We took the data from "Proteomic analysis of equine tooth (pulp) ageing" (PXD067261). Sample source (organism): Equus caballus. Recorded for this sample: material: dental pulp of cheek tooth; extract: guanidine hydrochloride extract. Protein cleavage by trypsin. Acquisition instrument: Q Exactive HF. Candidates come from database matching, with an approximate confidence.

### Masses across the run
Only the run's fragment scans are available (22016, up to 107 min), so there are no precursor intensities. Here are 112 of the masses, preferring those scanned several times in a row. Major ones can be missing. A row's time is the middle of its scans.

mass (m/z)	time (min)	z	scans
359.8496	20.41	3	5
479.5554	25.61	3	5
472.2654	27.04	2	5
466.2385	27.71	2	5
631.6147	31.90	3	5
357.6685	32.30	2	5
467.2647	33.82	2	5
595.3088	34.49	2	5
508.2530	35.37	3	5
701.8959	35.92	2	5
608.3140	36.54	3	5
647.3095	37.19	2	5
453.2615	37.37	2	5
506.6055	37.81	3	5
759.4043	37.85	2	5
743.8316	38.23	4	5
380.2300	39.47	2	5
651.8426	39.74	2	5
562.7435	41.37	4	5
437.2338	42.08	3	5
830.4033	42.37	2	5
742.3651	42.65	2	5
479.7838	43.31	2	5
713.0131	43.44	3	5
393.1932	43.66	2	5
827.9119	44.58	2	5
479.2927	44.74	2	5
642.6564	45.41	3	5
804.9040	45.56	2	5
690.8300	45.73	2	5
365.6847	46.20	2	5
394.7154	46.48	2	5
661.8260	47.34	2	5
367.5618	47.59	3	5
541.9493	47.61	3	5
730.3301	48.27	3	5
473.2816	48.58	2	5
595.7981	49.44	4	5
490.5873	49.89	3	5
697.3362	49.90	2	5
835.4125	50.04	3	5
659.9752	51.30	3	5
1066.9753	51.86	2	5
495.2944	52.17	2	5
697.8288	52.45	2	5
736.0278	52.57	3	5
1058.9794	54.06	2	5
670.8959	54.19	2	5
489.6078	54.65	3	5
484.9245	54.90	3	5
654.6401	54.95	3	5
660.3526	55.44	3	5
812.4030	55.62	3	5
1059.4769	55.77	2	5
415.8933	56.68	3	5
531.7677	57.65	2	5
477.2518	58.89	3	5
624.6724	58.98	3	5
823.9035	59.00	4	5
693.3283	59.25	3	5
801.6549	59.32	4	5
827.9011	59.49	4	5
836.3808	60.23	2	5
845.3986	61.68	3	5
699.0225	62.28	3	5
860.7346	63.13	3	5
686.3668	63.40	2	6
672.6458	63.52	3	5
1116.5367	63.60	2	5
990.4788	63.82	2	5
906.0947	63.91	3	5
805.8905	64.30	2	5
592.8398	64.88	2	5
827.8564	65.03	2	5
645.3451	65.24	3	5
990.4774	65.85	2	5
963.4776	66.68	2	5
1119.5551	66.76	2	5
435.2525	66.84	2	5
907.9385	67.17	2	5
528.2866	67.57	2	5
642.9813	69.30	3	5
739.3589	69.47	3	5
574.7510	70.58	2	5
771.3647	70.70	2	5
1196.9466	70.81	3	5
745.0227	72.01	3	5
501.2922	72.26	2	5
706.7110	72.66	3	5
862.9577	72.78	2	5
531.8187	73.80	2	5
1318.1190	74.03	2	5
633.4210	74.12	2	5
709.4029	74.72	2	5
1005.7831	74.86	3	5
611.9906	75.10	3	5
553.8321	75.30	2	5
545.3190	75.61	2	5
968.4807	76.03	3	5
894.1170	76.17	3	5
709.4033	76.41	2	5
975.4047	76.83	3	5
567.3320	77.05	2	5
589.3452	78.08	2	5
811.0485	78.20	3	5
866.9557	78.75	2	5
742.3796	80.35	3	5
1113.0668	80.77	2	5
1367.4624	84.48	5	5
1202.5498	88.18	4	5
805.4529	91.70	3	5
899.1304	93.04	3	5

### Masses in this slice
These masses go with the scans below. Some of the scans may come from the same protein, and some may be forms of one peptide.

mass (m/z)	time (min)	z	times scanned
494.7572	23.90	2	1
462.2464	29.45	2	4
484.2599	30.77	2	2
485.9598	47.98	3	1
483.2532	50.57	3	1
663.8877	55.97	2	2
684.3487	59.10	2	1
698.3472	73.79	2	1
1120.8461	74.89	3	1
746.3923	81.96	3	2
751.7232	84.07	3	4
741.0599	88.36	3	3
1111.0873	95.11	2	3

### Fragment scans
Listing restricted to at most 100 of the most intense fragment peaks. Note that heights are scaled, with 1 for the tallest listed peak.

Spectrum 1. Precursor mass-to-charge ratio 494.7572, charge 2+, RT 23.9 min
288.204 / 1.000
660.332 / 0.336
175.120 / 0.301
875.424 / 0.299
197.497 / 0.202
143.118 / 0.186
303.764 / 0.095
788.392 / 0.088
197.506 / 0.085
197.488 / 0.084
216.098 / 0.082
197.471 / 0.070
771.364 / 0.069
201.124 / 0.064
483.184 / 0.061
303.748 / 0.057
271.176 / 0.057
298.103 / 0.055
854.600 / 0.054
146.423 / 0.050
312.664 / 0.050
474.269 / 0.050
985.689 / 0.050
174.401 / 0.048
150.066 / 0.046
Peaks accounted for:
* 288.204 = y2
* 660.332 = y6
* 175.120 = y1
* 875.424 = y8
* 788.392 = y7
* 216.098 = internal SQ
* 771.364 = y7-NH3
* 201.124 = b2
* 271.176 = y2-NH3
* 474.269 = y4
Assignment: ISQGEADIR
Est. probability: 99%
Protein: Matrix metallopeptidase 8 (MMP8, A0A9L0SEN2)

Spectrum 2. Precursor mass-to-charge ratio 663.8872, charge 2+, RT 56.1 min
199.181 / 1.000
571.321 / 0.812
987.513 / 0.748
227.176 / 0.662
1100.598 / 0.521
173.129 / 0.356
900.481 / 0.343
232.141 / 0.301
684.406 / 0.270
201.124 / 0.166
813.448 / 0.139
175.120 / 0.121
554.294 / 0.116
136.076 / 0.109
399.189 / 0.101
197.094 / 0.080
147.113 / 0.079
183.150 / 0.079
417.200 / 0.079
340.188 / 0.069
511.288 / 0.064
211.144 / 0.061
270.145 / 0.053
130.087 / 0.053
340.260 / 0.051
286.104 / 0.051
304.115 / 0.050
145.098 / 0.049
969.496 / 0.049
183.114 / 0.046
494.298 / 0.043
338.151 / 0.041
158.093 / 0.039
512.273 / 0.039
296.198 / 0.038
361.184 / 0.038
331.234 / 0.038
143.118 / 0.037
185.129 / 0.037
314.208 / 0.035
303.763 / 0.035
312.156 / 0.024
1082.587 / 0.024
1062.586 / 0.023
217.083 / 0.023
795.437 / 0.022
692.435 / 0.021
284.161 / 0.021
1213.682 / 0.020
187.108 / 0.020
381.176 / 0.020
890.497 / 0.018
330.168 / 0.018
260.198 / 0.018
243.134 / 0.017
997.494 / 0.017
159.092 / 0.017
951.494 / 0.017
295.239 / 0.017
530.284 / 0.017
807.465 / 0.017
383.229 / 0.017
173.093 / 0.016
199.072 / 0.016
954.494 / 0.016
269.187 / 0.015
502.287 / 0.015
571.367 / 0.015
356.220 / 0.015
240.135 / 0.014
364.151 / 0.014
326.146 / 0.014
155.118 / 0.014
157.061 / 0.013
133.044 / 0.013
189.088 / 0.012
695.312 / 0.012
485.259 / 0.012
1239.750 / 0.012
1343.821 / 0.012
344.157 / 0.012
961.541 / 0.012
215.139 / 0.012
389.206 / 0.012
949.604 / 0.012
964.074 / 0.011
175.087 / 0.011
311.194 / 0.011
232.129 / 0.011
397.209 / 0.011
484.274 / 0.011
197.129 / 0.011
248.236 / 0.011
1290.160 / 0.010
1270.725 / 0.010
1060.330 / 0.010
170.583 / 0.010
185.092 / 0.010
Peaks accounted for:
* 199.181 = a2
* 571.321 = y5
* 987.513 = y9
* 227.176 = b2
* 1100.598 = y10
* 900.481 = y8
* 232.141 = y2
* 684.406 = y6
* 813.448 = y7
* 175.120 = y1
* 554.294 = y5-NH3
* 183.150 = internal IP-CO
* 417.200 = internal LSSE
* 340.188 = internal EIP
* 211.144 = internal IP
* 340.260 = b3
* 286.104 = internal SSE-H2O
* 304.115 = internal SSE
* 969.496 = y9-H2O
* 158.093 = y1-NH3
* 296.198 = internal LLS-H2O
* 361.184 = y3
* 314.208 = internal LLS
* 312.156 = internal SEI-H2O
* 1082.587 = y10-H2O
* 217.083 = internal SE
* 795.437 = y7-H2O
* 1213.682 = y11
* 330.168 = internal SEI
* 243.134 = internal EI
* 199.072 = internal SE-H2O
* 189.088 = internal SE-CO
* 485.259 = y9-H2O++
* 344.157 = y3-NH3
* 215.139 = internal EI-CO
* 397.209 = internal PIEG
Assignment: LLLSSEIPIEGR
Est. probability: 99%
Protein: Adipocyte plasma membrane-associated protein (APMAP, F7CSZ7)
Probable co-eluting peptide: TVTAM[Oxidation]DVVYALK (2+, m/z 663.86): y1 147.113, b2 201.124, y2 260.198, y3 331.234, y4 494.298, y6 692.435, y7 807.465, y8 954.494

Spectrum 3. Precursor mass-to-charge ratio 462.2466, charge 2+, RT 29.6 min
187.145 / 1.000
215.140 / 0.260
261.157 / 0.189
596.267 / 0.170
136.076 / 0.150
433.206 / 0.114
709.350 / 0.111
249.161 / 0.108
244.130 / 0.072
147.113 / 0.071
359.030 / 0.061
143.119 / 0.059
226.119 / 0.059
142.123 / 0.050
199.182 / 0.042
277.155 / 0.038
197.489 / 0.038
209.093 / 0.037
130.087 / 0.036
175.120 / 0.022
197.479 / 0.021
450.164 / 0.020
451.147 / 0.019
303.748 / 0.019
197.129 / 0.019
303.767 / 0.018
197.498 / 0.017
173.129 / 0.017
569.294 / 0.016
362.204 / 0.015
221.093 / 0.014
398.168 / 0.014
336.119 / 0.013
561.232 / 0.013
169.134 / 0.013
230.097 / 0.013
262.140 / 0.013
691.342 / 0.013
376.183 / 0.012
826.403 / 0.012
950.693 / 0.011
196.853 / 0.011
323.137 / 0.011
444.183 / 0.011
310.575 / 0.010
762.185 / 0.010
Peaks accounted for:
* 187.145 = a2
* 215.140 = b2
* 261.157 = y2
* 596.267 = y5
* 136.076 = imm. Y
* 433.206 = y4
* 709.350 = y6
* 249.161 = internal IY-CO
* 244.130 = y2-NH3
* 147.113 = y1
* 277.155 = internal IY
* 130.087 = y1-NH3
* 450.164 = internal YGDN
* 197.129 = b2-H2O
* 221.093 = internal YG
* 336.119 = internal YGD
* 691.342 = y6-H2O
* 376.183 = y3
Assignment: TLIYGDNK
Est. probability: 99%
Protein: a variant or close relative of Immmunoglobulin lambda light chain variable region (IGL, A0A0A1E955)

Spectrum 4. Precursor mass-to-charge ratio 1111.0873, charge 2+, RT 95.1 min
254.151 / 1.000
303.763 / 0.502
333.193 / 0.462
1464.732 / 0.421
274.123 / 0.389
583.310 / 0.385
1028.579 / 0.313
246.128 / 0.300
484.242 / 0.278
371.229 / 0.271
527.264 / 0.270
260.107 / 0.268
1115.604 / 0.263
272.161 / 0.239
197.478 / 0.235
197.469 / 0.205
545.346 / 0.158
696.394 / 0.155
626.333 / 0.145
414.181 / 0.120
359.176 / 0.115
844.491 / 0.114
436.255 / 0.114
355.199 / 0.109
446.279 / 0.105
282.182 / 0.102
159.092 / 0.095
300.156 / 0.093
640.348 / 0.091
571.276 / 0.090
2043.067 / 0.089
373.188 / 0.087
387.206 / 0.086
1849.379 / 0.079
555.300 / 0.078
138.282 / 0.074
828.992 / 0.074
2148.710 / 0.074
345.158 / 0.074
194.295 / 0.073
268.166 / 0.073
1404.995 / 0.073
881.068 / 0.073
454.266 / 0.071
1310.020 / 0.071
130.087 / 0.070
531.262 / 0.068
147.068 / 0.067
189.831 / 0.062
Peaks accounted for:
* 254.151 = b3-H2O
* 333.193 = y2
* 1464.732 = y13
* 274.123 = internal C[Carbamidomethyl]L
* 583.310 = internal PSGLEV
* 1028.579 = y9
* 246.128 = internal C[Carbamidomethyl]L-CO
* 484.242 = internal PSGLE
* 371.229 = b4
* 260.107 = internal VC[Carbamidomethyl]
* 1115.604 = y10
* 272.161 = b3
* 545.346 = y4
* 626.333 = b6-H2O
* 359.176 = internal VVC[Carbamidomethyl]
* 844.491 = y7
* 355.199 = internal PSGL
* 446.279 = y3
* 159.092 = imm. W
* 300.156 = internal GLE
* 373.188 = internal VC[Carbamidomethyl]L
* 387.206 = internal C[Carbamidomethyl]LI
* 130.087 = y1-NH3
* 531.262 = b5
Assignment: ATVVC[Carbamidomethyl]LISDFSPSGLEVIWK
Est. probability: 99%
Protein: Immmunoglobulin lambda light chain variable region (IGL, A0A0A1E955)

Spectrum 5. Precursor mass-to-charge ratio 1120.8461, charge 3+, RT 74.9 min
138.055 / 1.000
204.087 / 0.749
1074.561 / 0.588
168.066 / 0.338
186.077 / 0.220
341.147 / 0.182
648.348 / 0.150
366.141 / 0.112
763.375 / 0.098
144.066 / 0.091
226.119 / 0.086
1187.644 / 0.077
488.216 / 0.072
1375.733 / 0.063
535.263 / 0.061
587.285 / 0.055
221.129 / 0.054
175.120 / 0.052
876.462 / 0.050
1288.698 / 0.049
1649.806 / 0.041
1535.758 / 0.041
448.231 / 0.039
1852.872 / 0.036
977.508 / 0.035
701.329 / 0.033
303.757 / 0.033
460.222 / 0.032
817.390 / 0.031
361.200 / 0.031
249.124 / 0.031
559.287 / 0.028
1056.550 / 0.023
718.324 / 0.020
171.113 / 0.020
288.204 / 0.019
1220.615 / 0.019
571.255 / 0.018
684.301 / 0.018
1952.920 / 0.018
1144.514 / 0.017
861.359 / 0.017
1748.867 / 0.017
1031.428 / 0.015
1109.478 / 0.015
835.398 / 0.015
Peaks accounted for:
* 763.375 = y6
* 488.216 = y8-H2O++
* 175.120 = y1
* 817.390 = y14++
* 1220.615 = y10
Assignment: YFAYDC[Carbamidomethyl]ESSFPGISTGPMKKVDDIIC[Carbamidomethyl]DSR isolated at M+2
Est. probability: 35%
Runners-up: TRGYDRDIAFIMDDFQHAMSDSEAYHLR (prob. 10%)
Different peptides fit this precursor.
Protein: Laminin subunit beta-1 (LAMB1, A0A9L0TN67), if the peptide is right

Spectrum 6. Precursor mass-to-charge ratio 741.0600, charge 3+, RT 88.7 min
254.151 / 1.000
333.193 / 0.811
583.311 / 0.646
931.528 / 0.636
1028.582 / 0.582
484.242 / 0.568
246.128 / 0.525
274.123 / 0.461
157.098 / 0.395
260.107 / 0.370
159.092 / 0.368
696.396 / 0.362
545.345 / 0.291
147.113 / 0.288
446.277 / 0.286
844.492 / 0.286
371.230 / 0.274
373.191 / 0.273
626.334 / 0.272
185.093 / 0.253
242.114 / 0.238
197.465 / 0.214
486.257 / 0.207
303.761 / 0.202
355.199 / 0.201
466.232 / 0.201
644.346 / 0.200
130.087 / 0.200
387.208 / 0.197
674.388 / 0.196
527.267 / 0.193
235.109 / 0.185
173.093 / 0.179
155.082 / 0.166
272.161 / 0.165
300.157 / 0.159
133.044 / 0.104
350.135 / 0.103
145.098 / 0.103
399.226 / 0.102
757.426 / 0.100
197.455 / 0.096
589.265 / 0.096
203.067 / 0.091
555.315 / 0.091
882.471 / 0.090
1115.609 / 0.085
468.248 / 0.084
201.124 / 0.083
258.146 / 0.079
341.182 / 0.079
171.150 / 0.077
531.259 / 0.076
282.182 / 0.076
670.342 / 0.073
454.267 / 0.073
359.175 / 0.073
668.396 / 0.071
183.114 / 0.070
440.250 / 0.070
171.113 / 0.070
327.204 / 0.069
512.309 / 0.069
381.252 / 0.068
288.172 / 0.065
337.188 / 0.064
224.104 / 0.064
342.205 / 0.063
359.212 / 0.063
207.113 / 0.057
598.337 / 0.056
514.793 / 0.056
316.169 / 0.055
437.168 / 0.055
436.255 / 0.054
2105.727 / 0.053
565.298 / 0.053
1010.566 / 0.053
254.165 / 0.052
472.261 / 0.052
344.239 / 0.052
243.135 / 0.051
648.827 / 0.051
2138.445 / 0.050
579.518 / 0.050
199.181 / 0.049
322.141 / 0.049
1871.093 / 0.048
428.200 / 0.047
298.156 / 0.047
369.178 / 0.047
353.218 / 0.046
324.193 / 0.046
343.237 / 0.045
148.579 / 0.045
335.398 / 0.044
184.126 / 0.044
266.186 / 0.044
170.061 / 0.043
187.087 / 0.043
The same neutral mass as scan 4, in a different charge state, but 6 min earlier. The peaks in common include that scan's b4, b5, y2, y3, y4, y7, y9 and y10.
Peaks accounted for:
* 254.151 = b3-H2O
* 333.193 = y2
* 583.311 = internal PSGLEV
* 931.528 = y8
* 1028.582 = y9
* 484.242 = internal PSGLE
* 246.128 = internal C[Carbamidomethyl]L-CO
* 274.123 = internal C[Carbamidomethyl]L
* 157.098 = internal SP-CO
* 260.107 = internal VC[Carbamidomethyl]
* 159.092 = imm. W
* 545.345 = y4
* 147.113 = y1
* 446.277 = y3
* 844.492 = y7
* 371.230 = b4
* 373.191 = internal VC[Carbamidomethyl]L
* 626.334 = b6-H2O
* 185.093 = internal SP
* 242.114 = internal PSG
* 355.199 = internal PSGL
* 644.346 = b6
* 130.087 = y1-NH3
* 387.208 = internal C[Carbamidomethyl]LI
* 674.388 = y5
* 235.109 = internal FS
* 173.093 = b2
* 155.082 = b2-H2O
* 272.161 = b3
* 300.157 = internal GLE
* 133.044 = imm. C(cam)
* 350.135 = internal SDF
* 145.098 = a2
* 399.226 = internal GLEV
* 757.426 = b7
* 203.067 = internal SD
* 1115.609 = y10
* 201.124 = internal TV
* 258.146 = internal SGL
* 531.259 = b5
* 359.175 = internal VVC[Carbamidomethyl]
* 183.114 = internal TV-H2O
* 171.113 = internal GL
* 224.104 = internal PSG-H2O
* 342.205 = internal LEV
* 207.113 = internal FS-CO
* 514.793 = y9++
* 316.169 = y2-NH3
* 437.168 = internal SDFS
* 1010.566 = y9-H2O
* 472.261 = internal VVC[Carbamidomethyl]L
* 243.135 = internal LE
* 353.218 = b4-H2O
* 324.193 = internal LEV-H2O
* 343.237 = a4
Assignment: ATVVC[Carbamidomethyl]LISDFSPSGLEVIWK
Est. probability: 99%
Protein: Immmunoglobulin lambda light chain variable region (IGL, A0A0A1E955)

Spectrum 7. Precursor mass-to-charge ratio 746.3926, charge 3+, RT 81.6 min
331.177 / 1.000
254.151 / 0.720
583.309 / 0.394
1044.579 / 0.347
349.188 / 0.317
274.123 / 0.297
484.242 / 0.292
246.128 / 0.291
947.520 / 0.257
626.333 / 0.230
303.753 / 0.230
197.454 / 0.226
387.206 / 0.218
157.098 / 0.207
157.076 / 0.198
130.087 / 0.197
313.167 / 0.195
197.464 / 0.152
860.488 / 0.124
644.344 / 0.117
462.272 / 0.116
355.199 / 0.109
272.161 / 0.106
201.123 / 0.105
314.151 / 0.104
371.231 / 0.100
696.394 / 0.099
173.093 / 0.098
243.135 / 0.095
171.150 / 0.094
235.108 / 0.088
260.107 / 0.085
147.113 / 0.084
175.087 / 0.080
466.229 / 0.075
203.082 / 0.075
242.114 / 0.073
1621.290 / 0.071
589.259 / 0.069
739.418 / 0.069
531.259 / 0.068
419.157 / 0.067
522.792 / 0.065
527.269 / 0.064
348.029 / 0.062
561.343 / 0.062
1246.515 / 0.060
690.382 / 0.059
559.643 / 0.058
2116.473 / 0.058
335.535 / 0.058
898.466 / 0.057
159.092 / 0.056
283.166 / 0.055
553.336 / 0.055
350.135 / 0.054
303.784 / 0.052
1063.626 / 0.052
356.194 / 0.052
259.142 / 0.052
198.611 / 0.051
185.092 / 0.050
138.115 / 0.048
Against scan 4, the neutral mass is about 16.00 Da heavier. The peaks in common include scan 4's b3, b4 and b5. Moved by the same mass: that scan's y2 to 349.188, y3 to 462.272, y4 to 561.343, y7 to 860.488, y9 to 1044.579.
Peaks accounted for:
* 331.177 = y2-H2O
* 254.151 = b3-H2O
* 583.309 = internal PSGLEV
* 1044.579 = y9
* 349.188 = y2
* 484.242 = internal PSGLE
* 947.520 = y8
* 626.333 = b6-H2O
* 387.206 = internal C[Carbamidomethyl]LI
* 130.087 = y1-NH3
* 860.488 = y7
* 644.344 = b6
* 462.272 = y3
* 355.199 = internal PSGL
* 272.161 = b3
* 371.231 = b4
* 173.093 = b2
* 147.113 = y1
* 242.114 = internal PSG
* 739.418 = b7-H2O
* 531.259 = b5
* 522.792 = y9++
* 561.343 = y4
* 690.382 = y5
* 159.092 = imm. W
* 350.135 = internal SDF
Assignment: ATVVC[Carbamidomethyl]LISDFSPSGLEVIW[Oxidation]K
Est. probability: 90%
Protein: Immmunoglobulin lambda light chain variable region (IGL, A0A0A1E955)

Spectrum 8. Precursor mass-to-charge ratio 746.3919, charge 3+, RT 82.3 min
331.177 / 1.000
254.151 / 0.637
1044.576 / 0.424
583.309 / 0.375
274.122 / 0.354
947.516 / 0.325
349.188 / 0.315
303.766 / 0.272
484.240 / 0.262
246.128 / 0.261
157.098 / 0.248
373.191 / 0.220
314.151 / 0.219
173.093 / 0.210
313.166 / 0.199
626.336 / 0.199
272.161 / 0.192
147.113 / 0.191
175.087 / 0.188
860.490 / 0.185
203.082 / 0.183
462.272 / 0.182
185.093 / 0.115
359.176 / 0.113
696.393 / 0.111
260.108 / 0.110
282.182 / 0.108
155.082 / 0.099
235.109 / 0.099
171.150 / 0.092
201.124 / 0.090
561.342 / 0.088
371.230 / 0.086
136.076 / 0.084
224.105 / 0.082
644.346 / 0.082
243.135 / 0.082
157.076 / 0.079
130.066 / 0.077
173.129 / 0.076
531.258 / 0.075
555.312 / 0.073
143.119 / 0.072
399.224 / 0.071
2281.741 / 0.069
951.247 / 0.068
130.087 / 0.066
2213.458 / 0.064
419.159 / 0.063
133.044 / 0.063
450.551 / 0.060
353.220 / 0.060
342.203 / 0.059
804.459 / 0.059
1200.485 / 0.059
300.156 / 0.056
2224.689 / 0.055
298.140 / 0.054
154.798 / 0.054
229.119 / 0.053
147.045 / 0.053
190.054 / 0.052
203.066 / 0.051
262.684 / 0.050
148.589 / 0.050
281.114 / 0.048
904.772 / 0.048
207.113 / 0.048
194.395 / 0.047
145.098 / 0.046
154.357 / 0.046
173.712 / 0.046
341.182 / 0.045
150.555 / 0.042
Same precursor as scan 7. The peaks in common include that scan's b6, y1, y2, y3, y4, y7, y8 and y9.
Peaks accounted for:
* 331.177 = y2-H2O
* 254.151 = b3-H2O
* 1044.576 = y9
* 583.309 = internal PSGLEV
* 947.516 = y8
* 349.188 = y2
* 484.240 = internal PSGLE
* 373.191 = internal VC[Carbamidomethyl]L
* 173.093 = b2
* 626.336 = b6-H2O
* 272.161 = b3
* 147.113 = y1
* 860.490 = y7
* 462.272 = y3
* 359.176 = internal VVC[Carbamidomethyl]
* 155.082 = b2-H2O
* 561.342 = y4
* 371.230 = b4
* 644.346 = b6
* 531.258 = b5
* 399.224 = internal GLEV
* 130.087 = y1-NH3
* 133.044 = imm. C(cam)
* 353.220 = b4-H2O
* 342.203 = internal LEV
* 300.156 = internal GLE
* 145.098 = a2
Assignment: ATVVC[Carbamidomethyl]LISDFSPSGLEVIW[Oxidation]K
Est. probability: 90%
Protein: Immmunoglobulin lambda light chain variable region (IGL, A0A0A1E955)

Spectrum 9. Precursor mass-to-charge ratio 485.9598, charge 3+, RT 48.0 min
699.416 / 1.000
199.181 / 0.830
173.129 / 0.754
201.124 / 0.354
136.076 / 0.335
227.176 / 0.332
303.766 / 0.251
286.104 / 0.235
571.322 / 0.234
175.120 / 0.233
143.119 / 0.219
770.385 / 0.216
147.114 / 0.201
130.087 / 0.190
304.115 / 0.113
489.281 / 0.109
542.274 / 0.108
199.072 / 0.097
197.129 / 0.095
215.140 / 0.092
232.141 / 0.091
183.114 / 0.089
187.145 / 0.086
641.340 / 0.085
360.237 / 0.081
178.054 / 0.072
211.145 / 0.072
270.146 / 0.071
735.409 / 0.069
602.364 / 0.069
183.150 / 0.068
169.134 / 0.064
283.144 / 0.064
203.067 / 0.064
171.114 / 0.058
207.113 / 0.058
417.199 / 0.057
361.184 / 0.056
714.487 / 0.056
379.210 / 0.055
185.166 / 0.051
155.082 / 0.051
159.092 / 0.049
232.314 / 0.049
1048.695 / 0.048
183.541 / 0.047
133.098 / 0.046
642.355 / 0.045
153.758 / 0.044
Peaks accounted for:
* 699.416 = y6
* 199.181 = a2
* 227.176 = b2
* 286.104 = internal SSE-H2O
* 147.114 = y1
* 130.087 = y1-NH3
* 304.115 = internal SSE
* 489.281 = y4
* 360.237 = y3
* 602.364 = y5
* 417.199 = internal LSSE
Assignment: LLLSSEIPIEGRK isolated at M+1
Est. probability: 99%
Protein: Adipocyte plasma membrane-associated protein (APMAP, F7CSZ7)

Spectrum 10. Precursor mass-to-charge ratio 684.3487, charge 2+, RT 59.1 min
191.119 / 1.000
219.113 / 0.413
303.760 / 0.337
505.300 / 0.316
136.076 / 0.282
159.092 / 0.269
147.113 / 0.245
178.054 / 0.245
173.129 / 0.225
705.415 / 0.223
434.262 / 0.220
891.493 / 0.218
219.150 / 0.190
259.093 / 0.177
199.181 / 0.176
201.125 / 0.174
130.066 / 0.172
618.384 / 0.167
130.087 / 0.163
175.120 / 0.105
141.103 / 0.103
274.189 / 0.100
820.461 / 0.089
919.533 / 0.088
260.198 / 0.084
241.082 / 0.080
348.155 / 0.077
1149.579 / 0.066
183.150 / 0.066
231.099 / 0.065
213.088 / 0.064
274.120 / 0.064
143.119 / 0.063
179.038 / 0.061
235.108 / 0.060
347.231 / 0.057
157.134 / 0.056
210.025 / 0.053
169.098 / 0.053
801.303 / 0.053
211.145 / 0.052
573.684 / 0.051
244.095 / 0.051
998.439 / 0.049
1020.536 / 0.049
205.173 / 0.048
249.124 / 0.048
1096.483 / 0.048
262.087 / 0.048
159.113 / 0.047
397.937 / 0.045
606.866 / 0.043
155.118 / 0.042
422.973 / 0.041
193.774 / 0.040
Peaks accounted for:
* 191.119 = a2
* 219.113 = b2
* 505.300 = y5
* 159.092 = imm. W
* 147.113 = y1
* 173.129 = internal SI-CO
* 705.415 = y7
* 434.262 = y4
* 891.493 = y8
* 259.093 = internal EE
* 201.125 = internal SI
* 618.384 = y6
* 130.087 = y1-NH3
* 260.198 = y2
* 241.082 = internal EE-H2O
* 348.155 = b3
* 1149.579 = y10
* 231.099 = internal EE-CO
* 274.120 = internal WS
* 347.231 = y3
* 1020.536 = y9
Assignment: AFEEWSIASSLK
Est. probability: 99%
Protein: Matrix metallopeptidase 8 (MMP8, A0A9L0SEN2)

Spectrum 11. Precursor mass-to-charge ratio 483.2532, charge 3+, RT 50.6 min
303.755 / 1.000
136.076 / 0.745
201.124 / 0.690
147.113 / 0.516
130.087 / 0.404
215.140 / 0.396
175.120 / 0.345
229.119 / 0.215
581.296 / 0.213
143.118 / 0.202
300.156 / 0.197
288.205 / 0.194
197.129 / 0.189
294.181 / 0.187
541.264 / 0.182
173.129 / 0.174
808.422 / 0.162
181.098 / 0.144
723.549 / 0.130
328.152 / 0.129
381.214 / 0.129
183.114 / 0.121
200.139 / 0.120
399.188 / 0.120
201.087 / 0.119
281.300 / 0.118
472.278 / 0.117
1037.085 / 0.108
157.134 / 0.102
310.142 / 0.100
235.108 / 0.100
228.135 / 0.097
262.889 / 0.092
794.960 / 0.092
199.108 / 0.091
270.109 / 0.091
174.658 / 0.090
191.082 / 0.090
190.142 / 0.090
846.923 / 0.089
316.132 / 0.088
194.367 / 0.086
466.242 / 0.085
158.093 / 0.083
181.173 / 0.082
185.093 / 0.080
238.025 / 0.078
Peaks accounted for:
* 147.113 = y1
* 130.087 = y1-NH3
* 581.296 = y5
* 300.156 = a3
* 294.181 = y2
* 541.264 = b6
* 808.422 = y8
* 181.098 = b2-H2O
* 328.152 = b3
* 381.214 = y3
* 399.188 = b4
* 310.142 = b3-H2O
* 228.135 = internal AVG
* 199.108 = b2
Assignment: PTEAAAVGAVEASFK
Est. probability: 99%
Protein: Pyruvate kinase (PKM, A0A3Q2I196)

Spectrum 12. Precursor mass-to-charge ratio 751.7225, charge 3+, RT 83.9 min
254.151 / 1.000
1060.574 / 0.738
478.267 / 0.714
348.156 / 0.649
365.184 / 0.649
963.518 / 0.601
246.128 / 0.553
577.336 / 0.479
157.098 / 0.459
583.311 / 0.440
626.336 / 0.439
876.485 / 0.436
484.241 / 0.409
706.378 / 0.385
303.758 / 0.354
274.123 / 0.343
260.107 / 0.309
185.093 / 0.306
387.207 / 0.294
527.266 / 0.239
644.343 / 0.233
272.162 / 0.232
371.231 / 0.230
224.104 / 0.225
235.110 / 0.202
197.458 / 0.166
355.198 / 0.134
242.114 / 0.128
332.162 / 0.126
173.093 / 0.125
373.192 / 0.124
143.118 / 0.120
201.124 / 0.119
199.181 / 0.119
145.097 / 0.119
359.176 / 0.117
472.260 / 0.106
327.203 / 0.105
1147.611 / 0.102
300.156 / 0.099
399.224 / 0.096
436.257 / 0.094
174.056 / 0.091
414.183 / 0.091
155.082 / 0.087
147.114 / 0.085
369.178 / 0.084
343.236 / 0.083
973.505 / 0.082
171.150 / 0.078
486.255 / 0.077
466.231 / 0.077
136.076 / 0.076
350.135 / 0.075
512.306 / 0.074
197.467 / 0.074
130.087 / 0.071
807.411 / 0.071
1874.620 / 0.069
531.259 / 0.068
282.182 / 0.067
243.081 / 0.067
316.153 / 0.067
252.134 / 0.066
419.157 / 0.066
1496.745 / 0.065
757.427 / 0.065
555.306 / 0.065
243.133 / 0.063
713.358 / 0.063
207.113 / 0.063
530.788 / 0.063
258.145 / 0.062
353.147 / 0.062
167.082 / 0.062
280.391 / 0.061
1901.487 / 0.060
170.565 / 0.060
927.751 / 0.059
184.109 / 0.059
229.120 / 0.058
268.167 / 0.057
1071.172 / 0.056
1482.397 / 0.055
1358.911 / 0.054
Against scan 4, the neutral mass is about 31.99 Da heavier. The peaks in common include that scan's b3, b4 and b5. Shifted by that mass: that scan's y2 to 365.184, y3 to 478.267, y4 to 577.336, y7 to 876.485, y9 to 1060.574.
Peaks accounted for:
* 254.151 = b3-H2O
* 1060.574 = y9
* 478.267 = y3
* 348.156 = y2-NH3
* 365.184 = y2
* 963.518 = y8
* 246.128 = internal C[Carbamidomethyl]L-CO
* 577.336 = y4
* 157.098 = internal SP-CO
* 583.311 = internal PSGLEV
* 626.336 = b6-H2O
* 876.485 = y7
* 484.241 = internal PSGLE
* 706.378 = y5
* 274.123 = internal C[Carbamidomethyl]L
* 260.107 = internal VC[Carbamidomethyl]
* 185.093 = internal SP
* 387.207 = internal C[Carbamidomethyl]LI
* 644.343 = b6
* 272.162 = b3
* 371.231 = b4
* 224.104 = internal PSG-H2O
* 235.110 = internal FS
* 355.198 = internal PSGL
* 242.114 = internal PSG
* 332.162 = internal IW[Dioxidation]
* 173.093 = b2
* 373.192 = internal VC[Carbamidomethyl]L
* 201.124 = internal TV
* 145.097 = a2
* 359.176 = internal VVC[Carbamidomethyl]
* 472.260 = internal VVC[Carbamidomethyl]L
* 1147.611 = y10
* 300.156 = internal GLE
* 399.224 = internal GLEV
* 155.082 = b2-H2O
* 147.114 = y1
* 343.236 = a4
* 350.135 = internal SDF
* 130.087 = y1-NH3
* 531.259 = b5
* 316.153 = internal ISD
* 1496.745 = y13
* 757.427 = b7
* 243.133 = internal LE
* 207.113 = internal FS-CO
* 530.788 = y9++
* 258.145 = internal SGL
* 167.082 = internal SP-H2O
* 229.120 = internal EV
Assignment: ATVVC[Carbamidomethyl]LISDFSPSGLEVIW[Dioxidation]K
Est. probability: 90%
Protein: Immmunoglobulin lambda light chain variable region (IGL, A0A0A1E955)

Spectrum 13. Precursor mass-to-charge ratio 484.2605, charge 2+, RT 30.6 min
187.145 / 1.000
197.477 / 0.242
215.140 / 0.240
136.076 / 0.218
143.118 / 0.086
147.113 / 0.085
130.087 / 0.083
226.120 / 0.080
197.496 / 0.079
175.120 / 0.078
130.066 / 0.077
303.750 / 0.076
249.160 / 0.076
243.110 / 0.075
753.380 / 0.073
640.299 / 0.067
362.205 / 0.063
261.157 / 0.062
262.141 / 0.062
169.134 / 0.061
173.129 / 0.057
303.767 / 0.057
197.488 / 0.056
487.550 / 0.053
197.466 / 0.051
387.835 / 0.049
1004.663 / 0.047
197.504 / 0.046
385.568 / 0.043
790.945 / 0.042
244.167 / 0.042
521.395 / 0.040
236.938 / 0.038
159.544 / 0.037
Peaks accounted for:
* 187.145 = a2
* 215.140 = b2
* 136.076 = imm. Y
* 147.113 = y1
* 130.087 = y1-NH3
* 753.380 = y6
* 640.299 = y5
* 362.205 = y3
* 261.157 = y2
Assignment: TLIYDTNK
Est. probability: 95%
Protein: a variant or close relative of Immmunoglobulin lambda light chain variable region (IGL, A0A0A1E955)

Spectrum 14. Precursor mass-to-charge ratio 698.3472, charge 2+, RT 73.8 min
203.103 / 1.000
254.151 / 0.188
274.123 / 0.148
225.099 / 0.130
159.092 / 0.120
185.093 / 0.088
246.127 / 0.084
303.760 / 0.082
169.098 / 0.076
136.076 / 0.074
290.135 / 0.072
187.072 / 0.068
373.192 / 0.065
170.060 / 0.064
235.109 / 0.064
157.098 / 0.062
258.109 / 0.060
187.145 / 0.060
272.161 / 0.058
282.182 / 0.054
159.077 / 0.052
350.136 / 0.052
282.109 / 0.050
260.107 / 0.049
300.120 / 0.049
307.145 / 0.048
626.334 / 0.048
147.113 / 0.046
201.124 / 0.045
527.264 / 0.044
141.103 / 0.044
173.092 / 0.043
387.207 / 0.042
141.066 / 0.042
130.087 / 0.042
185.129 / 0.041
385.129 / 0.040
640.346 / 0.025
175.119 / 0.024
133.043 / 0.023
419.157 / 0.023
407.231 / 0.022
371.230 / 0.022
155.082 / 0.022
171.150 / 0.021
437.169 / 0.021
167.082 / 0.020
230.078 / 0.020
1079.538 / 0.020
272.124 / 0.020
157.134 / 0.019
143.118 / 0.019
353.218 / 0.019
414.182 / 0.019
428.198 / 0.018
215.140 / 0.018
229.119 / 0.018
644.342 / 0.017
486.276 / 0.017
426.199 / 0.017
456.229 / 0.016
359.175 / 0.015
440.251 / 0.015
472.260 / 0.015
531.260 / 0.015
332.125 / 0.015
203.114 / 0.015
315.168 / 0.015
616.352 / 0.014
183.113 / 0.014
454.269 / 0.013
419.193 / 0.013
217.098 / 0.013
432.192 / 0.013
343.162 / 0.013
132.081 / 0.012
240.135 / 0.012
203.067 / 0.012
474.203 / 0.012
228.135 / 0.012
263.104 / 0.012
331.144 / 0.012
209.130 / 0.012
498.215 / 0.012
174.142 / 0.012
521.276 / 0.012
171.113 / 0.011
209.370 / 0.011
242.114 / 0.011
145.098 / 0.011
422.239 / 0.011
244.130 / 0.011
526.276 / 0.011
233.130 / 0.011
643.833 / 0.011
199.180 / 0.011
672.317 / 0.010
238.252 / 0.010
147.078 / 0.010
Relative to scan 6, this peptide measures about 825.48 Da lighter. Shared peaks include that scan's b2, b3, b4, b5 and b6. Shifted by that mass: scan 6's y9 to 203.103 (y2 here), y10 to 290.135 (y3 here).
Peaks accounted for:
* 203.103 = y2
* 254.151 = b3-H2O
* 185.093 = y2-H2O
* 290.135 = y3
* 373.192 = internal VC[Carbamidomethyl]L
* 272.161 = b3
* 350.136 = internal SDF
* 626.334 = b6-H2O
* 173.092 = b2
* 387.207 = internal C[Carbamidomethyl]LI
* 133.043 = imm. C(cam)
* 371.230 = b4
* 155.082 = b2-H2O
* 437.169 = internal SDFS
* 272.124 = y3-H2O
* 353.218 = b4-H2O
* 644.342 = b6
* 486.276 = internal VC[Carbamidomethyl]LI
* 359.175 = internal VVC[Carbamidomethyl]
* 472.260 = internal VVC[Carbamidomethyl]L
* 531.260 = b5
* 332.125 = internal SDF-H2O
* 616.352 = a6
* 419.193 = y4-H2O
* 145.098 = a2
Assignment: ATVVC[Carbamidomethyl]LISDFSPS
Est. probability: 99%
Protein: Immmunoglobulin lambda light chain variable region (IGL, A0A0A1E955)

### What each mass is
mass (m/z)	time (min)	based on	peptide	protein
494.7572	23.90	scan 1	ISQGEADIR	MMP8
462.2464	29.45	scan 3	TLIYGDNK	a variant or close relative of IGL
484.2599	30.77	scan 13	TLIYDTNK	a variant or close relative of IGL
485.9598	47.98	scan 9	LLLSSEIPIEGRK isolated at M+1	APMAP
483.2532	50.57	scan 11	PTEAAAVGAVEASFK	PKM
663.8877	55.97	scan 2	LLLSSEIPIEGR	APMAP
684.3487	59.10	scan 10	AFEEWSIASSLK	MMP8
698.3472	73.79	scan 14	ATVVC[Carbamidomethyl]LISDFSPS	IGL
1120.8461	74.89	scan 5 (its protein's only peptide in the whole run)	YFAYDC[Carbamidomethyl]ESSFPGISTGPMKKVDDIIC[Carbamidomethyl]DSR isolated at M+2 (only a guess)	LAMB1, if the peptide is right (rests on one peptide)
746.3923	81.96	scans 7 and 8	ATVVC[Carbamidomethyl]LISDFSPSGLEVIW[Oxidation]K	IGL
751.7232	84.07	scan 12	ATVVC[Carbamidomethyl]LISDFSPSGLEVIW[Dioxidation]K	IGL
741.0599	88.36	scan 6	ATVVC[Carbamidomethyl]LISDFSPSGLEVIWK	IGL
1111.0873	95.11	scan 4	ATVVC[Carbamidomethyl]LISDFSPSGLEVIWK	IGL

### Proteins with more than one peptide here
- Scans 1 and 10: 2 peptides of Matrix metallopeptidase 8 (MMP8, A0A9L0SEN2). These scans cover residues 211-222 and 226-234 of its 542 residues.
- Scans 2 and 9: 2 peptides of Adipocyte plasma membrane-associated protein (APMAP, F7CSZ7). These scans cover residues 180-192 of its 412 residues.
- Scans 3, 4, 6, 7, 8, 12, 13 and 14: 4 peptides of Immmunoglobulin lambda light chain variable region (IGL, A0A0A1E955) or of its close relatives.